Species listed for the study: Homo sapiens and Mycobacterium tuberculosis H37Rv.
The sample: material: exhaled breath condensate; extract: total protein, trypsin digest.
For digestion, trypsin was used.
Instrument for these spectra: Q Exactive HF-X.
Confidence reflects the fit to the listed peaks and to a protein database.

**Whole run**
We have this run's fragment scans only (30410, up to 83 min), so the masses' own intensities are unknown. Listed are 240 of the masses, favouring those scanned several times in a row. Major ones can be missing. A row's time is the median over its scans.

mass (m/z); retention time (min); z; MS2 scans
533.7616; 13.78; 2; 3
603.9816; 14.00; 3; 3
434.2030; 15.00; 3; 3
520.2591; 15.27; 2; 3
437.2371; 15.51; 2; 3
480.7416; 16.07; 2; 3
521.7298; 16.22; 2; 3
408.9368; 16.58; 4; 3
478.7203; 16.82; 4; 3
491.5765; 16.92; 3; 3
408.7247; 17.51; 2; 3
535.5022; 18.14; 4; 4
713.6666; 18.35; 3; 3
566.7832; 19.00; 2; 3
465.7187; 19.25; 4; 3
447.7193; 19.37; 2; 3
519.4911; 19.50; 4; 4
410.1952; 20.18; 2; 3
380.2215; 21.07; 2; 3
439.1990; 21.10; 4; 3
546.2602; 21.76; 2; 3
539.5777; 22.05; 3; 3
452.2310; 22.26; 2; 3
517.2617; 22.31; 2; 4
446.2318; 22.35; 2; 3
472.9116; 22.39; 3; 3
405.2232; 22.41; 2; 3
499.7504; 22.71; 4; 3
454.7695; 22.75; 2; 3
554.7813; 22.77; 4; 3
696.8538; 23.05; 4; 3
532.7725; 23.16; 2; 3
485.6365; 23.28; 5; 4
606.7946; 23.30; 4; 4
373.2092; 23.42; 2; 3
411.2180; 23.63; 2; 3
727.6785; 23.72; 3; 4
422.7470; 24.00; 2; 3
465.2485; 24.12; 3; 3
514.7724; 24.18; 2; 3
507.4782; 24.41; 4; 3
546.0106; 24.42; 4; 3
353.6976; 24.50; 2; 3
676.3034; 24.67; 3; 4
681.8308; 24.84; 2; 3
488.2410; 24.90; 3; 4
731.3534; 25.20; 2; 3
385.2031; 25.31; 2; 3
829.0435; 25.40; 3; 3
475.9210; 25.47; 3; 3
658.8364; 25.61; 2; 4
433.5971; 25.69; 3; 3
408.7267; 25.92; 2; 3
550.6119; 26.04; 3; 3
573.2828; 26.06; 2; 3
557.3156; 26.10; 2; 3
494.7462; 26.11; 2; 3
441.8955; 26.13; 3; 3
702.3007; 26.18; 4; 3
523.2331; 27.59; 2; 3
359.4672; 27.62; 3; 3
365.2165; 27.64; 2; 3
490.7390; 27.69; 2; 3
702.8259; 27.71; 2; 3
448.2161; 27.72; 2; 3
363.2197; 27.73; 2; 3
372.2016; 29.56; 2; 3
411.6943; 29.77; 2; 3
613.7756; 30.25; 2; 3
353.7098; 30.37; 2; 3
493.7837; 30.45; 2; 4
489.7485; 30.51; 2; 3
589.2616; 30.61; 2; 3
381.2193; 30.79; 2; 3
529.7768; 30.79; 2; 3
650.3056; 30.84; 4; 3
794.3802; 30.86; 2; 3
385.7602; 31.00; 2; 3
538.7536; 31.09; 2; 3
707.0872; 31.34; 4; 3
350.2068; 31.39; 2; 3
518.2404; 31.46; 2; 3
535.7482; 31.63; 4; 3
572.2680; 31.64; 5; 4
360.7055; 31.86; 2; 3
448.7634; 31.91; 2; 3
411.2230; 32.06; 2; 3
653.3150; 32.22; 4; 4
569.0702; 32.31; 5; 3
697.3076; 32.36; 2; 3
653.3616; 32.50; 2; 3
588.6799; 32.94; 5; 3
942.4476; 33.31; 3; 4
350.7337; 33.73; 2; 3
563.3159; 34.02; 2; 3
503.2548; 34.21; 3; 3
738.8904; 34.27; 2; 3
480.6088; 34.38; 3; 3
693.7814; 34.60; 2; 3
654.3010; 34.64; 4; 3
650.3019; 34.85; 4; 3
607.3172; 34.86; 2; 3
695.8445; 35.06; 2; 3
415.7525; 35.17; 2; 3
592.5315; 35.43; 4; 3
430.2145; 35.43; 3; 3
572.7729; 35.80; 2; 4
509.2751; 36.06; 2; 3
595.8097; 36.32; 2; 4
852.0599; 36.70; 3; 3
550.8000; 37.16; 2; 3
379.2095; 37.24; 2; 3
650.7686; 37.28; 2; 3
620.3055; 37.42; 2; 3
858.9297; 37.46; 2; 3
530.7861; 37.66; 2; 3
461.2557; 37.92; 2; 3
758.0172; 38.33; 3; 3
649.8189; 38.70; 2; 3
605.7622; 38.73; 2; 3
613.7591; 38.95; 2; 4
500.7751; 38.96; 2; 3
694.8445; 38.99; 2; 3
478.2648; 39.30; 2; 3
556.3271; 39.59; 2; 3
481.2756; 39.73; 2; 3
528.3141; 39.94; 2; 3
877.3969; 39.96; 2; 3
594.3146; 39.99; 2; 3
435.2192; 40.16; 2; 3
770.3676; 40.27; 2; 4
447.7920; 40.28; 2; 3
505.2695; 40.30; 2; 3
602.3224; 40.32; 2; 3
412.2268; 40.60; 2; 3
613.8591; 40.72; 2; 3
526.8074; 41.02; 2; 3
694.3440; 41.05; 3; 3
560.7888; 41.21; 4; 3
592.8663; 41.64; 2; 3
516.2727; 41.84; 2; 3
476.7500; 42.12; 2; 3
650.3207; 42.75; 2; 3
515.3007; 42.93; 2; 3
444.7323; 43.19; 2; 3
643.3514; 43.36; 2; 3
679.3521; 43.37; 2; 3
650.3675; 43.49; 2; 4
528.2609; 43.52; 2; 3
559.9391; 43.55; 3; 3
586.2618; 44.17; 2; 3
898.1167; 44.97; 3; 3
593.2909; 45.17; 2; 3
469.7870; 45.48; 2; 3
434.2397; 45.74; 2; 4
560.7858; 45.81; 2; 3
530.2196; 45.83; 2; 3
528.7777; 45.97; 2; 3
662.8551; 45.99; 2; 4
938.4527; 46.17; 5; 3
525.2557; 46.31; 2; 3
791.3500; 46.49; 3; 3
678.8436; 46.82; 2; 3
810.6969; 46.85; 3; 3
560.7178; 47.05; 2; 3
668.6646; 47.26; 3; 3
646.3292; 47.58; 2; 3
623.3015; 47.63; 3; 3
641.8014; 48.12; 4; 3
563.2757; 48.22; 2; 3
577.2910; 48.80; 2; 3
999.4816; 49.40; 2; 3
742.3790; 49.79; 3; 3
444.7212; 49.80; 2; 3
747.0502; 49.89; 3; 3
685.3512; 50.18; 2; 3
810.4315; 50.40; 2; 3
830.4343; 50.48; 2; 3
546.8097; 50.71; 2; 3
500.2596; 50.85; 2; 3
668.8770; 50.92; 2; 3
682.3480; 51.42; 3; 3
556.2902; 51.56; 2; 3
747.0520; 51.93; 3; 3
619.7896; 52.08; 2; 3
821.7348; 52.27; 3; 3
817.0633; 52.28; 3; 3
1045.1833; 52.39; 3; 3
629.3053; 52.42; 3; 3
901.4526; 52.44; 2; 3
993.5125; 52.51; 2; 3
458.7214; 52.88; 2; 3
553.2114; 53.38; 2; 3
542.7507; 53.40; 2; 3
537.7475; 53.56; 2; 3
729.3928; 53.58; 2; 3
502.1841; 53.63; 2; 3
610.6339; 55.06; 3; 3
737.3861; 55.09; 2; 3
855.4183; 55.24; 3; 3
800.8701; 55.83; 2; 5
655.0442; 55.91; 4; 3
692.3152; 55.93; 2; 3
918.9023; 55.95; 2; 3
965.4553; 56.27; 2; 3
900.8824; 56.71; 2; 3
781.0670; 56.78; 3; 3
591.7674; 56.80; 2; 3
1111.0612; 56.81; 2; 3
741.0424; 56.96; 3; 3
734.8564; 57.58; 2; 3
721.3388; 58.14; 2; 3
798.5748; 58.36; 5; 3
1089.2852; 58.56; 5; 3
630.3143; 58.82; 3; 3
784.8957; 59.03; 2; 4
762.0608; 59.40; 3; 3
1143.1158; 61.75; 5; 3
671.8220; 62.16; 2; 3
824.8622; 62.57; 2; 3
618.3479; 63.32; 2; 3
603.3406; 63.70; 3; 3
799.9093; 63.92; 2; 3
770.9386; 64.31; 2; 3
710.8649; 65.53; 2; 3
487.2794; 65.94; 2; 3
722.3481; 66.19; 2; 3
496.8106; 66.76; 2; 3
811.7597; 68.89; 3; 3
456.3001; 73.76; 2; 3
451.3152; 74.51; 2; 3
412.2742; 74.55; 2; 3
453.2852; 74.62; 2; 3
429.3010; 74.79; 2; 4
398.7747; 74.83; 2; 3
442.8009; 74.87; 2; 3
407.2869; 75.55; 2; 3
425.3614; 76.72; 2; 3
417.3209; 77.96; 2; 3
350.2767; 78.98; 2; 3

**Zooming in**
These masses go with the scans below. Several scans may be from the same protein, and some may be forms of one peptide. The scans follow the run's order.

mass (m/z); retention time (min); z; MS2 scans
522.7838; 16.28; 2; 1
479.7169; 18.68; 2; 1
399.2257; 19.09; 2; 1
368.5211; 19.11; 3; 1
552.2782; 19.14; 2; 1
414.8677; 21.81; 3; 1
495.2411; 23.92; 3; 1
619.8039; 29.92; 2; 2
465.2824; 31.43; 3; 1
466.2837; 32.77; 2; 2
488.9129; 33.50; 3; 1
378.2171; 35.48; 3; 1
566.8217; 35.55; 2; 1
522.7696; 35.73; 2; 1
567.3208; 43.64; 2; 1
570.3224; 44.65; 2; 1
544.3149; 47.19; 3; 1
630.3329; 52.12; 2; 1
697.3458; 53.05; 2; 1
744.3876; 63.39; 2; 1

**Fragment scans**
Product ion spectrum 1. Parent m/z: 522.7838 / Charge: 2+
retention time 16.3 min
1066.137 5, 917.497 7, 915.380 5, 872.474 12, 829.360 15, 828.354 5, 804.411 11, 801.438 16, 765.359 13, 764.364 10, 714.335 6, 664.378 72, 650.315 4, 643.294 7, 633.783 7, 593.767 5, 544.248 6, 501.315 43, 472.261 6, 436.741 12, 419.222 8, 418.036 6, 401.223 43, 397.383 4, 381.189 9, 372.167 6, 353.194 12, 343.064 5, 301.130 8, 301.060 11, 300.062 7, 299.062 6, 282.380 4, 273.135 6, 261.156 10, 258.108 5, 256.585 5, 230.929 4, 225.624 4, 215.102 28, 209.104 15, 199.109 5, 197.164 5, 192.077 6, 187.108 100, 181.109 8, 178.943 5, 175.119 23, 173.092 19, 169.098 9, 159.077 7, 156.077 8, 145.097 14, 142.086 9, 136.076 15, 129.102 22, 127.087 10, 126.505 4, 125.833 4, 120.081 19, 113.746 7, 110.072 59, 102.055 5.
Putative IDs:
#1 TAAHYGAVVR	99%
Peak annotations: 664.378 y(6); 110.072 imm(H); 501.315 y(5); 401.223 y(7)^2; 175.119 y(1); 173.092 b(2); 801.438 y(7); 209.104 int(AH); 136.076 imm(Y); 145.097 a(2); 353.194 a(4); 872.474 y(8); 436.741 y(8)^2; 381.189 b(4); 181.109 int(AH-CO); 301.130 int(HY); 472.261 y(9)^2; 273.135 int(HY-CO); 544.248 b(5); 372.167 int(AHY)

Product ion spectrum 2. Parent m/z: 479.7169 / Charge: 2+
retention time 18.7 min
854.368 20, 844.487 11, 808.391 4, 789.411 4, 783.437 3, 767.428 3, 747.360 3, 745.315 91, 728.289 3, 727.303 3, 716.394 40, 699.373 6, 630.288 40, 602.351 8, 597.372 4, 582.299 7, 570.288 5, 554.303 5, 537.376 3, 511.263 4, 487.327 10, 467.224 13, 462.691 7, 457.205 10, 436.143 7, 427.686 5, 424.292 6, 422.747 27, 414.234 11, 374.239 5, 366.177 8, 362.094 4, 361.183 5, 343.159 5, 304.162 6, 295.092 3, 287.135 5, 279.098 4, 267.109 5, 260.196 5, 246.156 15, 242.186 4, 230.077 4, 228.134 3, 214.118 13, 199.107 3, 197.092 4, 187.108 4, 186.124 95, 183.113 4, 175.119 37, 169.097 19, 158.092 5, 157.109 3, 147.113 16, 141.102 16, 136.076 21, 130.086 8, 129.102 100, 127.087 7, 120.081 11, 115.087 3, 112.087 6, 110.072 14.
Putative IDs:
#1 NVDYYER	99%
Peak annotations: 186.124 a(2); 745.315 y(5); 630.288 y(4); 175.119 y(1); 136.076 imm(Y); 214.118 b(2); 467.224 y(3); 112.087 imm(R-NH3); 304.162 y(2); 287.135 y(2)-NH3; 158.092 y(1)-NH3; 197.092 b(2)-NH3; 279.098 int(DY); 727.303 y(5)-H2O; 728.289 y(5)-NH3; 157.109 y(1)-H2O
Likely interfering peptide: GERPAAPEFPDRHPDAR, 4+, precursor 480.24. Ions: 246.156 y(2); 361.183 y(3); 511.263 b(5); 582.299 b(6); 808.391 b(8)

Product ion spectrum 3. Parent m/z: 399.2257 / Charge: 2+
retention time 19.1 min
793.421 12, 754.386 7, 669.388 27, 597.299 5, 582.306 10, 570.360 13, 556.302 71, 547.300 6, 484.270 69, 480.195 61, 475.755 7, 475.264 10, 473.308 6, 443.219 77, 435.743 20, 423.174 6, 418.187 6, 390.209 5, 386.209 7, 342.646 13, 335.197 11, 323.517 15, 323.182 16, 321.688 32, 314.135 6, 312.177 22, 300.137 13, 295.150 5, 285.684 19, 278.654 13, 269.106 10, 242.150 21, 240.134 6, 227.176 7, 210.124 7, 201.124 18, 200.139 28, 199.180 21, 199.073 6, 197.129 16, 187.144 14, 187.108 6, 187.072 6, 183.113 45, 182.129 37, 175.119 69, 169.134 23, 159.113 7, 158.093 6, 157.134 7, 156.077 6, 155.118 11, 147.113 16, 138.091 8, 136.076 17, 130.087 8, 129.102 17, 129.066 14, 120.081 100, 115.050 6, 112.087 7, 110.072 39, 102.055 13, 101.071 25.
Putative IDs:
#1 GALLMHR	98%
Peak annotations: 443.219 y(3); 556.302 y(4); 175.119 y(1); 110.072 imm(H); 669.388 y(5); 101.071 a(2); 312.177 y(2); 242.150 b(3); 129.066 b(2); 278.654 y(4)^2; 335.197 y(5)^2; 112.087 imm(R-NH3); 158.093 y(1)-NH3; 295.150 y(2)-NH3

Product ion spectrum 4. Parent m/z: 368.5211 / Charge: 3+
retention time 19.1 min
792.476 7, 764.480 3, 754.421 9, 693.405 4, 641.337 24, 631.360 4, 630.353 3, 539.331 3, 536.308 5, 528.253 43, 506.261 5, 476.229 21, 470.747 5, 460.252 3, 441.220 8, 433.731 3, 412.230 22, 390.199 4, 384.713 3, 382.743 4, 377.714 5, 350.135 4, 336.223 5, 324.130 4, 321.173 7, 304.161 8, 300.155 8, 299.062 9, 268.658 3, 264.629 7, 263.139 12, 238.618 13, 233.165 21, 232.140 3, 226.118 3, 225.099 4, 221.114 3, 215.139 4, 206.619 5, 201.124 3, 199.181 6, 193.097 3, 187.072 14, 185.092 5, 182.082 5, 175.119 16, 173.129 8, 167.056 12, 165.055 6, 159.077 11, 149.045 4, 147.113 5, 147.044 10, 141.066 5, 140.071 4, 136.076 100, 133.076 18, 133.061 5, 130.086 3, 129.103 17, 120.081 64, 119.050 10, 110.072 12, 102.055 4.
Putative IDs:
#1 YGELISHER	99%
Peak annotations: 136.076 imm(Y); 528.253 y(4); 641.337 y(5); 175.119 y(1); 110.072 imm(H); 754.421 y(6); 300.155 int(GEL); 304.161 y(2); 441.220 y(3); 264.629 y(4)^2; 321.173 y(5)^2; 377.714 y(6)^2; 470.747 y(8)^2; 102.055 imm(E); 350.135 b(3); 193.097 a(2); 221.114 y(3)^2

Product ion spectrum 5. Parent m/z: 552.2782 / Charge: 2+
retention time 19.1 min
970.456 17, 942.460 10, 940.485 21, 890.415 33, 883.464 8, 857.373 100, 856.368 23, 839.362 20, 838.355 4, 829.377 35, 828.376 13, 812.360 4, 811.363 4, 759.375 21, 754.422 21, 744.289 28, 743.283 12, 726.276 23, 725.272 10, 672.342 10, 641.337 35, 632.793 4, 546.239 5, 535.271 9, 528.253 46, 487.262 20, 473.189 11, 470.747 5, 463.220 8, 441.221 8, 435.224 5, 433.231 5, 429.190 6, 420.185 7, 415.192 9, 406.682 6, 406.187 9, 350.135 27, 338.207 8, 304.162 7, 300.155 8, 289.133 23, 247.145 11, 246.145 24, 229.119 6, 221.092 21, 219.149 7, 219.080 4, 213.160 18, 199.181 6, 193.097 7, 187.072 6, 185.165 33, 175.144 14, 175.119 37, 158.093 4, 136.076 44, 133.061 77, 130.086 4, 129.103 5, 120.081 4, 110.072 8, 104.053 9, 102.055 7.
Same neutral mass as scan 4, in a different charge state and at about the same time. Recurring here: scan 4's b(3), y(1), y(2), y(3), y(4), y(5), y(6) and y(8)^2.
Putative IDs:
#1 YGELISHER	99%
Peak annotations: 528.253 y(4); 136.076 imm(Y); 175.119 y(1); 641.337 y(5); 350.135 b(3); 940.485 y(8); 754.422 y(6); 221.092 b(2); 110.072 imm(H); 883.464 y(7); 441.221 y(3); 300.155 int(GEL); 463.220 b(4); 193.097 a(2); 102.055 imm(E); 304.162 y(2); 470.747 y(8)^2; 435.224 a(4); 433.231 y(7)-H2O^2; 158.093 y(1)-NH3

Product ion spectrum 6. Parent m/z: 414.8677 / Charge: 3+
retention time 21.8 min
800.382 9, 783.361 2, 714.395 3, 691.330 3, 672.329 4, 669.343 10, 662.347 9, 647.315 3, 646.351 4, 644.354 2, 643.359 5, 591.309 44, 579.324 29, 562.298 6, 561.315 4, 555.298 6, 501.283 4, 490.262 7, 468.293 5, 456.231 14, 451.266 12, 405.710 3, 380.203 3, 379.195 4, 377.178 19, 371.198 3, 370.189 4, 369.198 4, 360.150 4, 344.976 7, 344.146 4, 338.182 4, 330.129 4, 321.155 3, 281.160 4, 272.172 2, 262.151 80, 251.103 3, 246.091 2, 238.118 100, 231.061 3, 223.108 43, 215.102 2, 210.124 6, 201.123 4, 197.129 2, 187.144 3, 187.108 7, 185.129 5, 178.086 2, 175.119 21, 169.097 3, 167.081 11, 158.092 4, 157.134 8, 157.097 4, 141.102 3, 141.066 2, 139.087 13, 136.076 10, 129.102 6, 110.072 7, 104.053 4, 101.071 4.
Putative IDs:
#1 IDDVMNVSGHR	90%
Peak annotations: 175.119 y(1); 456.231 y(4); 669.343 y(6); 800.382 y(7); 110.072 imm(H); 555.298 y(5); 201.123 a(2); 369.198 y(3); 158.092 y(1)-NH3; 104.053 imm(M); 344.146 b(3); 783.361 y(7)-NH3

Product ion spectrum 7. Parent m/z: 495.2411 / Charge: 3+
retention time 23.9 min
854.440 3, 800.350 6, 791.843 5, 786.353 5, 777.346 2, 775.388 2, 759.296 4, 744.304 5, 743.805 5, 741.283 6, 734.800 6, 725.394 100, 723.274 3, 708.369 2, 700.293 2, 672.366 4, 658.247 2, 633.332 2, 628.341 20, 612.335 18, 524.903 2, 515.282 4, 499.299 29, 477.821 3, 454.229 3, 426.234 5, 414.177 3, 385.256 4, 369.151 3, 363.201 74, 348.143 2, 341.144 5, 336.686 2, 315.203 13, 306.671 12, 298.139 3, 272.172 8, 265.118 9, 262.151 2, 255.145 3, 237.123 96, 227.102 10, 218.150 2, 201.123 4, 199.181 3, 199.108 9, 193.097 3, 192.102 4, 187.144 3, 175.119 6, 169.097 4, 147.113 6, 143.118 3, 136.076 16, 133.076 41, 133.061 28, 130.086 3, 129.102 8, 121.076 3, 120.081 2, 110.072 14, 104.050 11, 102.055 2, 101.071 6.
Putative IDs:
#1 EFHDETLPAEPAK	90%
Peak annotations: 612.335 y(6); 110.072 imm(H); 315.203 y(3); 306.671 y(6)^2; 129.102 y(1)-H2O; 741.283 b(6)-H2O; 147.113 y(1); 426.234 y(4)-H2O; 759.296 b(6); 515.282 y(5); 201.123 y(2)-NH3; 414.177 b(3); 130.086 y(1)-NH3; 120.081 imm(F); 218.150 y(2); 658.247 b(5); 102.055 a(1)

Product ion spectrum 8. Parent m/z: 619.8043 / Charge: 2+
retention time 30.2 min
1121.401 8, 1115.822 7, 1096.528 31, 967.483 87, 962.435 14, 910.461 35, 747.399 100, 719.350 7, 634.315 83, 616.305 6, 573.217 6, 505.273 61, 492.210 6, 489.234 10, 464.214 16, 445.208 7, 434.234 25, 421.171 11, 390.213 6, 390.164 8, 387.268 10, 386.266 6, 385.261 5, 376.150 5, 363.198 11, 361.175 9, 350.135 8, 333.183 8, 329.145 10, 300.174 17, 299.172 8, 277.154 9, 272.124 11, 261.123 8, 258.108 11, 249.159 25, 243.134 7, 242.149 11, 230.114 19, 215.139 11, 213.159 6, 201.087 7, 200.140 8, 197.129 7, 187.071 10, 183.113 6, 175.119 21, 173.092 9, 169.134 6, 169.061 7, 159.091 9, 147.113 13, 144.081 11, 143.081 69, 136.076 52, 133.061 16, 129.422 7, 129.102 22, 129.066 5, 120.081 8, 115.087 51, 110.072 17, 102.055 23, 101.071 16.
Putative IDs:
#1 AAEGYLEAATSR	99%
Peak annotations: 747.399 y(7); 967.483 y(9); 634.315 y(6); 143.081 b(2); 505.273 y(5); 136.076 imm(Y); 115.087 a(2); 910.461 y(8); 1096.528 y(10); 434.234 y(4); 249.159 int(YL-CO); 102.055 imm(E); 175.119 y(1); 464.214 a(5); 363.198 y(3); 421.171 int(AEGY); 215.139 int(LE-CO); 258.108 int(AEG); 272.124 b(3); 187.071 int(EG); 329.145 b(4); 173.092 int(AT); 277.154 int(YL); 350.135 int(EGY); 243.134 int(LE); 169.061 int(EG-H2O); 201.087 int(AE); 492.210 b(5); 616.305 y(6)-H2O

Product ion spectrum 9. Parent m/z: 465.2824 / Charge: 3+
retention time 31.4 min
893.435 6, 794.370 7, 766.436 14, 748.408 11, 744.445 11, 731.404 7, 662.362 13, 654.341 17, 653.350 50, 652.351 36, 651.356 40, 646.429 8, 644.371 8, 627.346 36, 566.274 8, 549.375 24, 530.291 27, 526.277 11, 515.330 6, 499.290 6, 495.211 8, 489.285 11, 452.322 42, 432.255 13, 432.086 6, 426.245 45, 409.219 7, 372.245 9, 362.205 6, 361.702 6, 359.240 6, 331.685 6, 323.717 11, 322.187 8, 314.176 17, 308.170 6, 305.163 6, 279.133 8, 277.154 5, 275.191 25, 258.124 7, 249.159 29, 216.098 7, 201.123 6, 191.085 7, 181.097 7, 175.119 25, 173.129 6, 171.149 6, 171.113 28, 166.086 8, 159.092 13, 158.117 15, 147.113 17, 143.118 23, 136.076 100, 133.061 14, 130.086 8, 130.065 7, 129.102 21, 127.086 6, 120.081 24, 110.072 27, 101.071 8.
Putative IDs:
#1 KPLLPPPPQPPGR	99%
Peak annotations: 426.245 y(4); 452.322 b(4); 651.356 y(6); 275.191 b(5)^2; 175.119 y(1); 549.375 b(5); 748.408 y(7); 323.717 b(6)^2; 372.245 b(7)^2; 101.071 imm(Q); 646.429 b(6); 409.219 y(4)-NH3

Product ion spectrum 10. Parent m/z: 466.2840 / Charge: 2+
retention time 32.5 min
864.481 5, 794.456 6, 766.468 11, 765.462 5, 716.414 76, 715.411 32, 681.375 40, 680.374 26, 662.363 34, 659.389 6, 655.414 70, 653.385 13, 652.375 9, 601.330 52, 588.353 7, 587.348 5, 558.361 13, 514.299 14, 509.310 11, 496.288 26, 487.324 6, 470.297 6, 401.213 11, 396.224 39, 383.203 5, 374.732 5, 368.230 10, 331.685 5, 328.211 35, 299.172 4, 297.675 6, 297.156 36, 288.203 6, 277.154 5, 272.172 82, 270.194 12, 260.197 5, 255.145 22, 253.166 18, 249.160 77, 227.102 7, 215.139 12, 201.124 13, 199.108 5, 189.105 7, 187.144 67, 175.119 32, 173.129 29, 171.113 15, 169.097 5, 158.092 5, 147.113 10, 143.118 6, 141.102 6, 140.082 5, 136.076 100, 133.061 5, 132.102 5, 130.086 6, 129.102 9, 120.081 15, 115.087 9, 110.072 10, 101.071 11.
Putative IDs:
#1 LYPAQVIK	98%
Peak annotations: 136.076 imm(Y); 249.160 a(2); 655.414 y(6); 396.224 int(PAQV); 297.156 int(PAQ); 328.211 y(6)^2; 558.361 y(5); 101.071 imm(Q); 509.310 int(PAQVI); 147.113 y(1); 129.102 y(1)-H2O; 487.324 y(4); 130.086 y(1)-NH3; 470.297 y(4)-NH3; 260.197 y(2); 277.154 b(2); 299.172 int(AQV)

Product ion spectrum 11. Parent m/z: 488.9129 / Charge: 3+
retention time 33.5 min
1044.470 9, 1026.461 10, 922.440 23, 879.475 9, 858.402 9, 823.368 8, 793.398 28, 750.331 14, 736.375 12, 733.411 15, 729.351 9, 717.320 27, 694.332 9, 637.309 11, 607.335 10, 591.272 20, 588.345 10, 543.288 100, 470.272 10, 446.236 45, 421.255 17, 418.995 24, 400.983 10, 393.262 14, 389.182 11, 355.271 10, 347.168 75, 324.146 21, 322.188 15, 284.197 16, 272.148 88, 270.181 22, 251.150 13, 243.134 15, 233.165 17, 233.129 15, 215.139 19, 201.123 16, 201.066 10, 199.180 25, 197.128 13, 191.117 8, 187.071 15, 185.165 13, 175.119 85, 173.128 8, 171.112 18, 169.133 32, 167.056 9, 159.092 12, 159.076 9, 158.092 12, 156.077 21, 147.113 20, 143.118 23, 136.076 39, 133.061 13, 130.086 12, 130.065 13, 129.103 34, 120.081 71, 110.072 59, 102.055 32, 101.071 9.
Putative IDs:
#1 VAIHWEGEPVGDR	99%
Peak annotations: 543.288 y(5); 272.148 y(5)^2; 175.119 y(1); 347.168 y(3); 110.072 imm(H); 446.236 y(4); 102.055 imm(E); 169.133 int(PV-CO); 793.398 b(7); 922.440 b(8); 143.118 a(2); 324.146 int(HW); 591.272 y(10)^2; 171.112 b(2); 421.255 b(4); 284.197 b(3); 187.071 int(EG); 322.188 int(AIH); 393.262 a(4); 197.128 int(PV); 251.150 int(IH); 159.092 imm(W); 158.092 y(1)-NH3; 736.375 b(6); 607.335 b(5); 1026.461 y(9)-H2O; 858.402 y(8); 1044.470 y(9); 729.351 y(7); 159.076 int(EG-CO)

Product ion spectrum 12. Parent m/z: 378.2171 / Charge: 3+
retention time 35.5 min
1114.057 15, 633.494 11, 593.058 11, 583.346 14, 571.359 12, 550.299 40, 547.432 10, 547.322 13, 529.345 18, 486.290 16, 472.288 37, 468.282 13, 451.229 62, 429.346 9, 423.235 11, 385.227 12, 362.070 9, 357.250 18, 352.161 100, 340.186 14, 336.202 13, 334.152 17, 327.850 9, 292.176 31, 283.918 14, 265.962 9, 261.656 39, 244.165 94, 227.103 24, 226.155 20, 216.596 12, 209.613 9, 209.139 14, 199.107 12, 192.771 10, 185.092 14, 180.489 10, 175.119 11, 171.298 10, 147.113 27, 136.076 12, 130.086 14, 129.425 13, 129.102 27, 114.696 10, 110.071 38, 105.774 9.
Putative IDs:
#1 DVHVVPELPK	99%
Peak annotations: 352.161 b(3); 244.165 y(2); 451.229 b(4); 550.299 b(5); 110.071 imm(H); 292.176 y(5)^2; 129.102 y(1)-H2O; 147.113 y(1); 227.103 int(PE); 226.155 y(2)-H2O; 357.250 y(3); 334.152 b(3)-H2O; 486.290 y(4); 583.346 y(5); 340.186 int(PEL); 130.086 y(1)-NH3; 336.202 int(VHV); 468.282 y(4)-H2O; 199.107 int(PE-CO); 423.235 a(4)

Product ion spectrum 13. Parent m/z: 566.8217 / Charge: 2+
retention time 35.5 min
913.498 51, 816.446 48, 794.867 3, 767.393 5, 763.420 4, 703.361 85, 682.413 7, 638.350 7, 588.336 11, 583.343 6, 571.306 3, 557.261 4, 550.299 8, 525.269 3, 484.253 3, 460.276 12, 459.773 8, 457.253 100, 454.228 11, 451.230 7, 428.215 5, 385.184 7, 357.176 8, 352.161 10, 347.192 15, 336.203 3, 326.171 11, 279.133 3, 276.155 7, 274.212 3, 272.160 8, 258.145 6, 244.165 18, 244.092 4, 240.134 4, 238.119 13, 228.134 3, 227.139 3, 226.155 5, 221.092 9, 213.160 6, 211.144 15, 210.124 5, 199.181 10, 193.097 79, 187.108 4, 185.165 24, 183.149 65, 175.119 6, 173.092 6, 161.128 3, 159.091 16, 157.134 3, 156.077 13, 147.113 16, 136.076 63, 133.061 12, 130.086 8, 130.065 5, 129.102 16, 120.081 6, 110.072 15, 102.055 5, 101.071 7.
Same neutral mass as scan 12, at another charge and at about the same time. Shared peaks include scan 12's b(3), b(4), b(5), y(1), y(2) and y(5).
Putative IDs:
#1 DVHVVPELPK	90%
Peak annotations: 244.165 y(2); 147.113 y(1); 129.102 y(1)-H2O; 110.072 imm(H); 352.161 b(3); 459.773 y(8)^2; 550.299 b(5); 130.086 y(1)-NH3; 451.230 b(4); 682.413 y(6); 583.343 y(5); 102.055 imm(E); 226.155 y(2)-H2O; 187.108 a(2); 227.139 y(2)-NH3
Likely interfering peptide: GYPIDQLAEK, 2+, precursor 567.30. Ions: 221.092 b(2); 276.155 y(2); 347.192 y(3); 460.276 y(4); 588.336 y(5); 703.361 y(6); 816.446 y(7); 913.498 y(8)

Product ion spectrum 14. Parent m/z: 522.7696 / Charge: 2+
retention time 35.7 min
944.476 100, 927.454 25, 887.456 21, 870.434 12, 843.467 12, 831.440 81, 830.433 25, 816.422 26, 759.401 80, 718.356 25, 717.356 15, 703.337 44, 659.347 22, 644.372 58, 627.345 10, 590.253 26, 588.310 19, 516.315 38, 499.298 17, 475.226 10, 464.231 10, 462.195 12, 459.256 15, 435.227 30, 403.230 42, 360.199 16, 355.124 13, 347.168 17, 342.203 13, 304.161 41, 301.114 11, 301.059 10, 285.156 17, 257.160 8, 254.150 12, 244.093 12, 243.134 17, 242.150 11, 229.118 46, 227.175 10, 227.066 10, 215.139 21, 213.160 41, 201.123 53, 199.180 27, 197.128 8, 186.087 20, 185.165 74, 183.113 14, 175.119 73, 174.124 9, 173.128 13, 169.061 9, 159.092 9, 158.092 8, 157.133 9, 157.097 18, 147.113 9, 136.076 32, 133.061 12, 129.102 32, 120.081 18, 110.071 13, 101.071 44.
Putative IDs:
#1 DLLLQDGDR	99%
Peak annotations: 175.119 y(1); 201.123 a(2); 229.118 b(2); 101.071 imm(Q); 703.337 y(6); 590.253 y(5); 816.422 y(7); 347.168 y(3); 342.203 b(3); 462.195 y(4); 301.114 int(QDG); 158.092 y(1)-NH3
Likely interfering peptide: VILEIDNAR, 2+, precursor 521.80. Ions: 213.160 b(2); 360.199 y(3); 475.226 y(4); 588.310 y(5); 717.356 y(6); 830.433 y(7)

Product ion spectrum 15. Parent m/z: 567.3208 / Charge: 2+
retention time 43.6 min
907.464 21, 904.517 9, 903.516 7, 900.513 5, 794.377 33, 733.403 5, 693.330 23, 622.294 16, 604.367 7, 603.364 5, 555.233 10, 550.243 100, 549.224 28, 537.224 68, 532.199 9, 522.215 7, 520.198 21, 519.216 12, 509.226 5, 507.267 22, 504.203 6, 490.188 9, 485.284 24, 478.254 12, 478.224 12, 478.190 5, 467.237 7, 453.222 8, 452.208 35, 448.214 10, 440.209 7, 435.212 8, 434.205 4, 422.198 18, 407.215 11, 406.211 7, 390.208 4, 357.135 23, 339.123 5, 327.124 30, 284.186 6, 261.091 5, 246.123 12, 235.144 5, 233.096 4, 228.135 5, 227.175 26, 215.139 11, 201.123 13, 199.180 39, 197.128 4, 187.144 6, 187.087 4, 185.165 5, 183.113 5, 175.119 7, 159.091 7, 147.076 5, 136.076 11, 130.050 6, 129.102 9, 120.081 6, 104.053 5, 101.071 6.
Putative IDs:
#1 LLITADGQFR	99%
Peak annotations: 199.180 a(2); 794.377 y(7); 227.175 b(2); 693.330 y(6); 507.267 y(4); 907.464 y(8); 622.294 y(5); 175.119 y(1); 120.081 imm(F); 101.071 imm(Q)

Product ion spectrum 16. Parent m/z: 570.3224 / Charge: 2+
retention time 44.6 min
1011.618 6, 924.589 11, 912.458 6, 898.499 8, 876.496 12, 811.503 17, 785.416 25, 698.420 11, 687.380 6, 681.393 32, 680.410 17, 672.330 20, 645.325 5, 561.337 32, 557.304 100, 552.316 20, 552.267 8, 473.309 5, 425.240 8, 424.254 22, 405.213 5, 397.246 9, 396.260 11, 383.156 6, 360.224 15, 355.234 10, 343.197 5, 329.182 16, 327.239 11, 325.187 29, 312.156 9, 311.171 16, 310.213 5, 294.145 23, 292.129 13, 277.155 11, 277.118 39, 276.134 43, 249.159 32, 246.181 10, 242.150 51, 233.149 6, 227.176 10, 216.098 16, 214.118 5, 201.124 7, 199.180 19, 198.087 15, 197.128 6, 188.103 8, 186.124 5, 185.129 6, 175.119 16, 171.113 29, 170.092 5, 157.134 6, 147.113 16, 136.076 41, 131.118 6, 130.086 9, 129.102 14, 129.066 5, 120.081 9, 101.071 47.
Putative IDs:
#1 LGALLDPAVDR	99%
Peak annotations: 557.304 y(5); 242.150 b(3); 171.113 b(2); 785.416 y(7); 672.330 y(6); 175.119 y(1); 327.239 a(4); 355.234 b(4); 898.499 y(8)

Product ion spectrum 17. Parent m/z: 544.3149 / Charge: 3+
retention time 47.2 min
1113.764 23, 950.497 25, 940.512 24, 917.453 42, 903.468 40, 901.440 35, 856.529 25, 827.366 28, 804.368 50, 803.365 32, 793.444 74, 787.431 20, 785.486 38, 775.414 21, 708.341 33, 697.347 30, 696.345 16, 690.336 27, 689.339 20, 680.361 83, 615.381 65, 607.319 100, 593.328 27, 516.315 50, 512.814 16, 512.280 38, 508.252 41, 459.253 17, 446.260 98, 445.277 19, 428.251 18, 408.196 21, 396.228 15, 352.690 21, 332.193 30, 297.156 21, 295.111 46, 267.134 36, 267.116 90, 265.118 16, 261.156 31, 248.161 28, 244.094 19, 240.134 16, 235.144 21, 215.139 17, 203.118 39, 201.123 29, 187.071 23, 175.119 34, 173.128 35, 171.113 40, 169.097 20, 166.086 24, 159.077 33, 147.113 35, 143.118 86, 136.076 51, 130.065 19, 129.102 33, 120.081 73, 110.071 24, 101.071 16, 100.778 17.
Putative IDs:
#1 EHAVAVPAAGLVAIAGGK	98%
Peak annotations: 607.319 b(6); 615.381 y(7); 516.315 y(6); 508.252 b(5); 903.468 b(10); 785.486 y(9); 147.113 y(1); 129.102 y(1)-H2O; 261.156 y(3); 332.193 y(4); 856.529 y(10); 110.071 imm(H); 297.156 int(PAAG); 352.690 b(7)^2; 775.414 b(8); 445.277 y(5); 428.251 y(5)-NH3; 512.814 y(12)^2; 240.134 int(PAA)

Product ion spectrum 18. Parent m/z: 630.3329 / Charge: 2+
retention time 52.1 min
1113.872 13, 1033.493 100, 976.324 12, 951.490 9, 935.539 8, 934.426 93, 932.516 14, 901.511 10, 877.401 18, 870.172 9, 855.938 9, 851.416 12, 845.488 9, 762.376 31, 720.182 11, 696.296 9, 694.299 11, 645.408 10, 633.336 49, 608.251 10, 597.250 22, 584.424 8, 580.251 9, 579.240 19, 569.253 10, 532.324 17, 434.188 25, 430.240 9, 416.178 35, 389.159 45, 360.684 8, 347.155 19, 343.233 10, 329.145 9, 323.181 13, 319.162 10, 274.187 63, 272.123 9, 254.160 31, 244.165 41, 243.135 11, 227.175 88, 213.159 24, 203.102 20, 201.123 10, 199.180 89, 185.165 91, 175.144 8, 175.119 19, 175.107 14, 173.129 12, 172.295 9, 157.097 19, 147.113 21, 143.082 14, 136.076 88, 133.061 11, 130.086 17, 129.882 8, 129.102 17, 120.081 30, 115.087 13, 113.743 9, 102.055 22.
Putative IDs:
#1 LLVGDEPFDVR	99%
Peak annotations: 1033.493 y(9); 934.426 y(8); 199.180 a(2); 227.175 b(2); 274.187 y(2); 633.336 y(5); 762.376 y(6); 120.081 imm(F); 102.055 imm(E); 175.119 y(1); 877.401 y(7); 272.123 int(VGD)
Likely interfering peptide: AAADSAELPLFR, 2+, precursor 630.83. Ions: 143.082 b(2); 329.145 b(4); 416.178 b(5); 532.324 y(4); 645.408 y(5); 845.488 y(7); 932.516 y(8)

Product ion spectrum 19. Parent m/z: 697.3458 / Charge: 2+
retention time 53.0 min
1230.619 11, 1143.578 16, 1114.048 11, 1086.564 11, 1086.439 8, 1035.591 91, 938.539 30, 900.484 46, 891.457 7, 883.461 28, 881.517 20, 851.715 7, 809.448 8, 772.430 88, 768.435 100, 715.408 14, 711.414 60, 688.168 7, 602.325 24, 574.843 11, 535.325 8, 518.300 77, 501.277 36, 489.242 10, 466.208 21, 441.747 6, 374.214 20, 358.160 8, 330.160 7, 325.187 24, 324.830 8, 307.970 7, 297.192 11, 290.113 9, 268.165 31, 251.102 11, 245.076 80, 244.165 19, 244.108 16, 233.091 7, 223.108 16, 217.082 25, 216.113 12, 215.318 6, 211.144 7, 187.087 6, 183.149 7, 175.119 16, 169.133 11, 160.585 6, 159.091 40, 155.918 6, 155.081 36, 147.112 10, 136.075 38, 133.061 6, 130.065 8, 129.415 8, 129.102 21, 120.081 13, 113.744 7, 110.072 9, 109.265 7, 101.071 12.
Putative IDs:
#1 YSGWQGLLDAQR	99%
Peak annotations: 772.430 y(7); 900.484 y(8); 159.091 imm(W); 136.075 imm(Y); 883.461 y(8)-NH3; 602.325 y(5); 374.214 y(3); 1143.578 y(10); 223.108 a(2); 175.119 y(1); 715.408 y(6); 101.071 imm(Q); 251.102 b(2); 1086.564 y(9); 1230.619 y(11); 489.242 y(4); 290.113 b(3)-H2O; 233.091 b(2)-H2O; 441.747 y(8)-H2O^2
Likely interfering peptide: DELPGLGPLPATGR, 2+, precursor 696.87. Ions: 245.076 b(2); 358.160 b(3); 501.277 y(5); 711.414 y(7); 768.435 y(8); 881.517 y(9); 938.539 y(10); 1035.591 y(11)

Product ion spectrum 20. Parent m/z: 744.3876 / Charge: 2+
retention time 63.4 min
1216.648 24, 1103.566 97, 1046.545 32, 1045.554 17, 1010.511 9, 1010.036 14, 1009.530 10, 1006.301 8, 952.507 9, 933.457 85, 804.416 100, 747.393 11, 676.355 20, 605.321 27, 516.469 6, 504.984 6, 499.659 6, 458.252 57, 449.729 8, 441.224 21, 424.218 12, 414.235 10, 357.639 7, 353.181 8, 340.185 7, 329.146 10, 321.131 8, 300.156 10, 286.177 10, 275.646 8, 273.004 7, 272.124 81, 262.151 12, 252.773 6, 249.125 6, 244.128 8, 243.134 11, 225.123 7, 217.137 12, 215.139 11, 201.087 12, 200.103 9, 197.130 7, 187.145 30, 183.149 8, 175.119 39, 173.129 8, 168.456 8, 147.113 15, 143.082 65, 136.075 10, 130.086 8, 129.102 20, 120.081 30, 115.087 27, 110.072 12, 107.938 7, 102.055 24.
Putative IDs:
#1 AAELGLEGAAFPWR	99%
Peak annotations: 804.416 y(7); 1103.566 y(10); 933.457 y(8); 272.124 b(3); 143.082 b(2); 458.252 y(3); 175.119 y(1); 1046.545 y(9); 120.081 imm(F); 605.321 y(4); 115.087 a(2); 102.055 imm(E); 1216.648 y(11); 441.224 y(3)-NH3; 676.355 y(5); 424.218 b(5)-H2O; 201.087 int(AE); 243.134 int(EL); 215.139 int(EL-CO); 747.393 y(6); 329.146 int(EGAA); 300.156 int(ELG); 200.103 int(GAA); 244.128 a(3); 225.123 int(EL-H2O)

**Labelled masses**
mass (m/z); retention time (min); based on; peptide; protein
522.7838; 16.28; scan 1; TAAHYGAVVR; glpD2
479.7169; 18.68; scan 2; NVDYYER; Rv3401
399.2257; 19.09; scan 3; GALLMHR; Rv3401
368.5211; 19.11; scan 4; YGELISHER; Rv3401
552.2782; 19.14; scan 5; YGELISHER; Rv3401
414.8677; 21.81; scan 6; IDDVMNVSGHR; acsA
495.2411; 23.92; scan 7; EFHDETLPAEPAK; thiC
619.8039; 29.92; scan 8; AAEGYLEAATSR; hbhA
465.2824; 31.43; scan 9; KPLLPPPPQPPGR; Rv3401
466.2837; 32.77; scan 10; LYPAQVIK; Rv3401
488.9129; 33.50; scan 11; VAIHWEGEPVGDR; acsA
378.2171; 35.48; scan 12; DVHVVPELPK; acsA
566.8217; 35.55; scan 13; DVHVVPELPK; acsA
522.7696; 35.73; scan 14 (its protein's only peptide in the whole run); DLLLQDGDR; lprH (rests on one peptide)
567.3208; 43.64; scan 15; LLITADGQFR; acsA
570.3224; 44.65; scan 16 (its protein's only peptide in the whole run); LGALLDPAVDR; pgsA2 (rests on one peptide)
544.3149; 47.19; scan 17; EHAVAVPAAGLVAIAGGK; glpD2
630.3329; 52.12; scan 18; LLVGDEPFDVR; Rv3401
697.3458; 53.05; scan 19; YSGWQGLLDAQR; Rv3401
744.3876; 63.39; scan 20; AAELGLEGAAFPWR; Rv3401

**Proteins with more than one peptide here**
- Scans 1 and 17: 2 peptides of Glycerol-3-phosphate dehydrogenase 2 (glpD2, P9WN79). These scans cover residues 196-205 and 370-387 of its 585 residues.
- Scans 2, 3, 4, 5, 9, 10, 18, 19 and 20: 8 peptides of Uncharacterized glycosyl hydrolase Rv3401 (Rv3401, P9WN13). These scans cover residues 93-112, 206-212, 291-302, 397-410, 583-590, 613-619 and 764-776 of its 786 residues.
- Scans 6, 11, 12, 13 and 15: 4 peptides of Acetyl-coenzyme A synthetase (acsA, P9WQD1). These scans cover residues 92-104, 181-190, 524-534 and 603-612 of its 651 residues.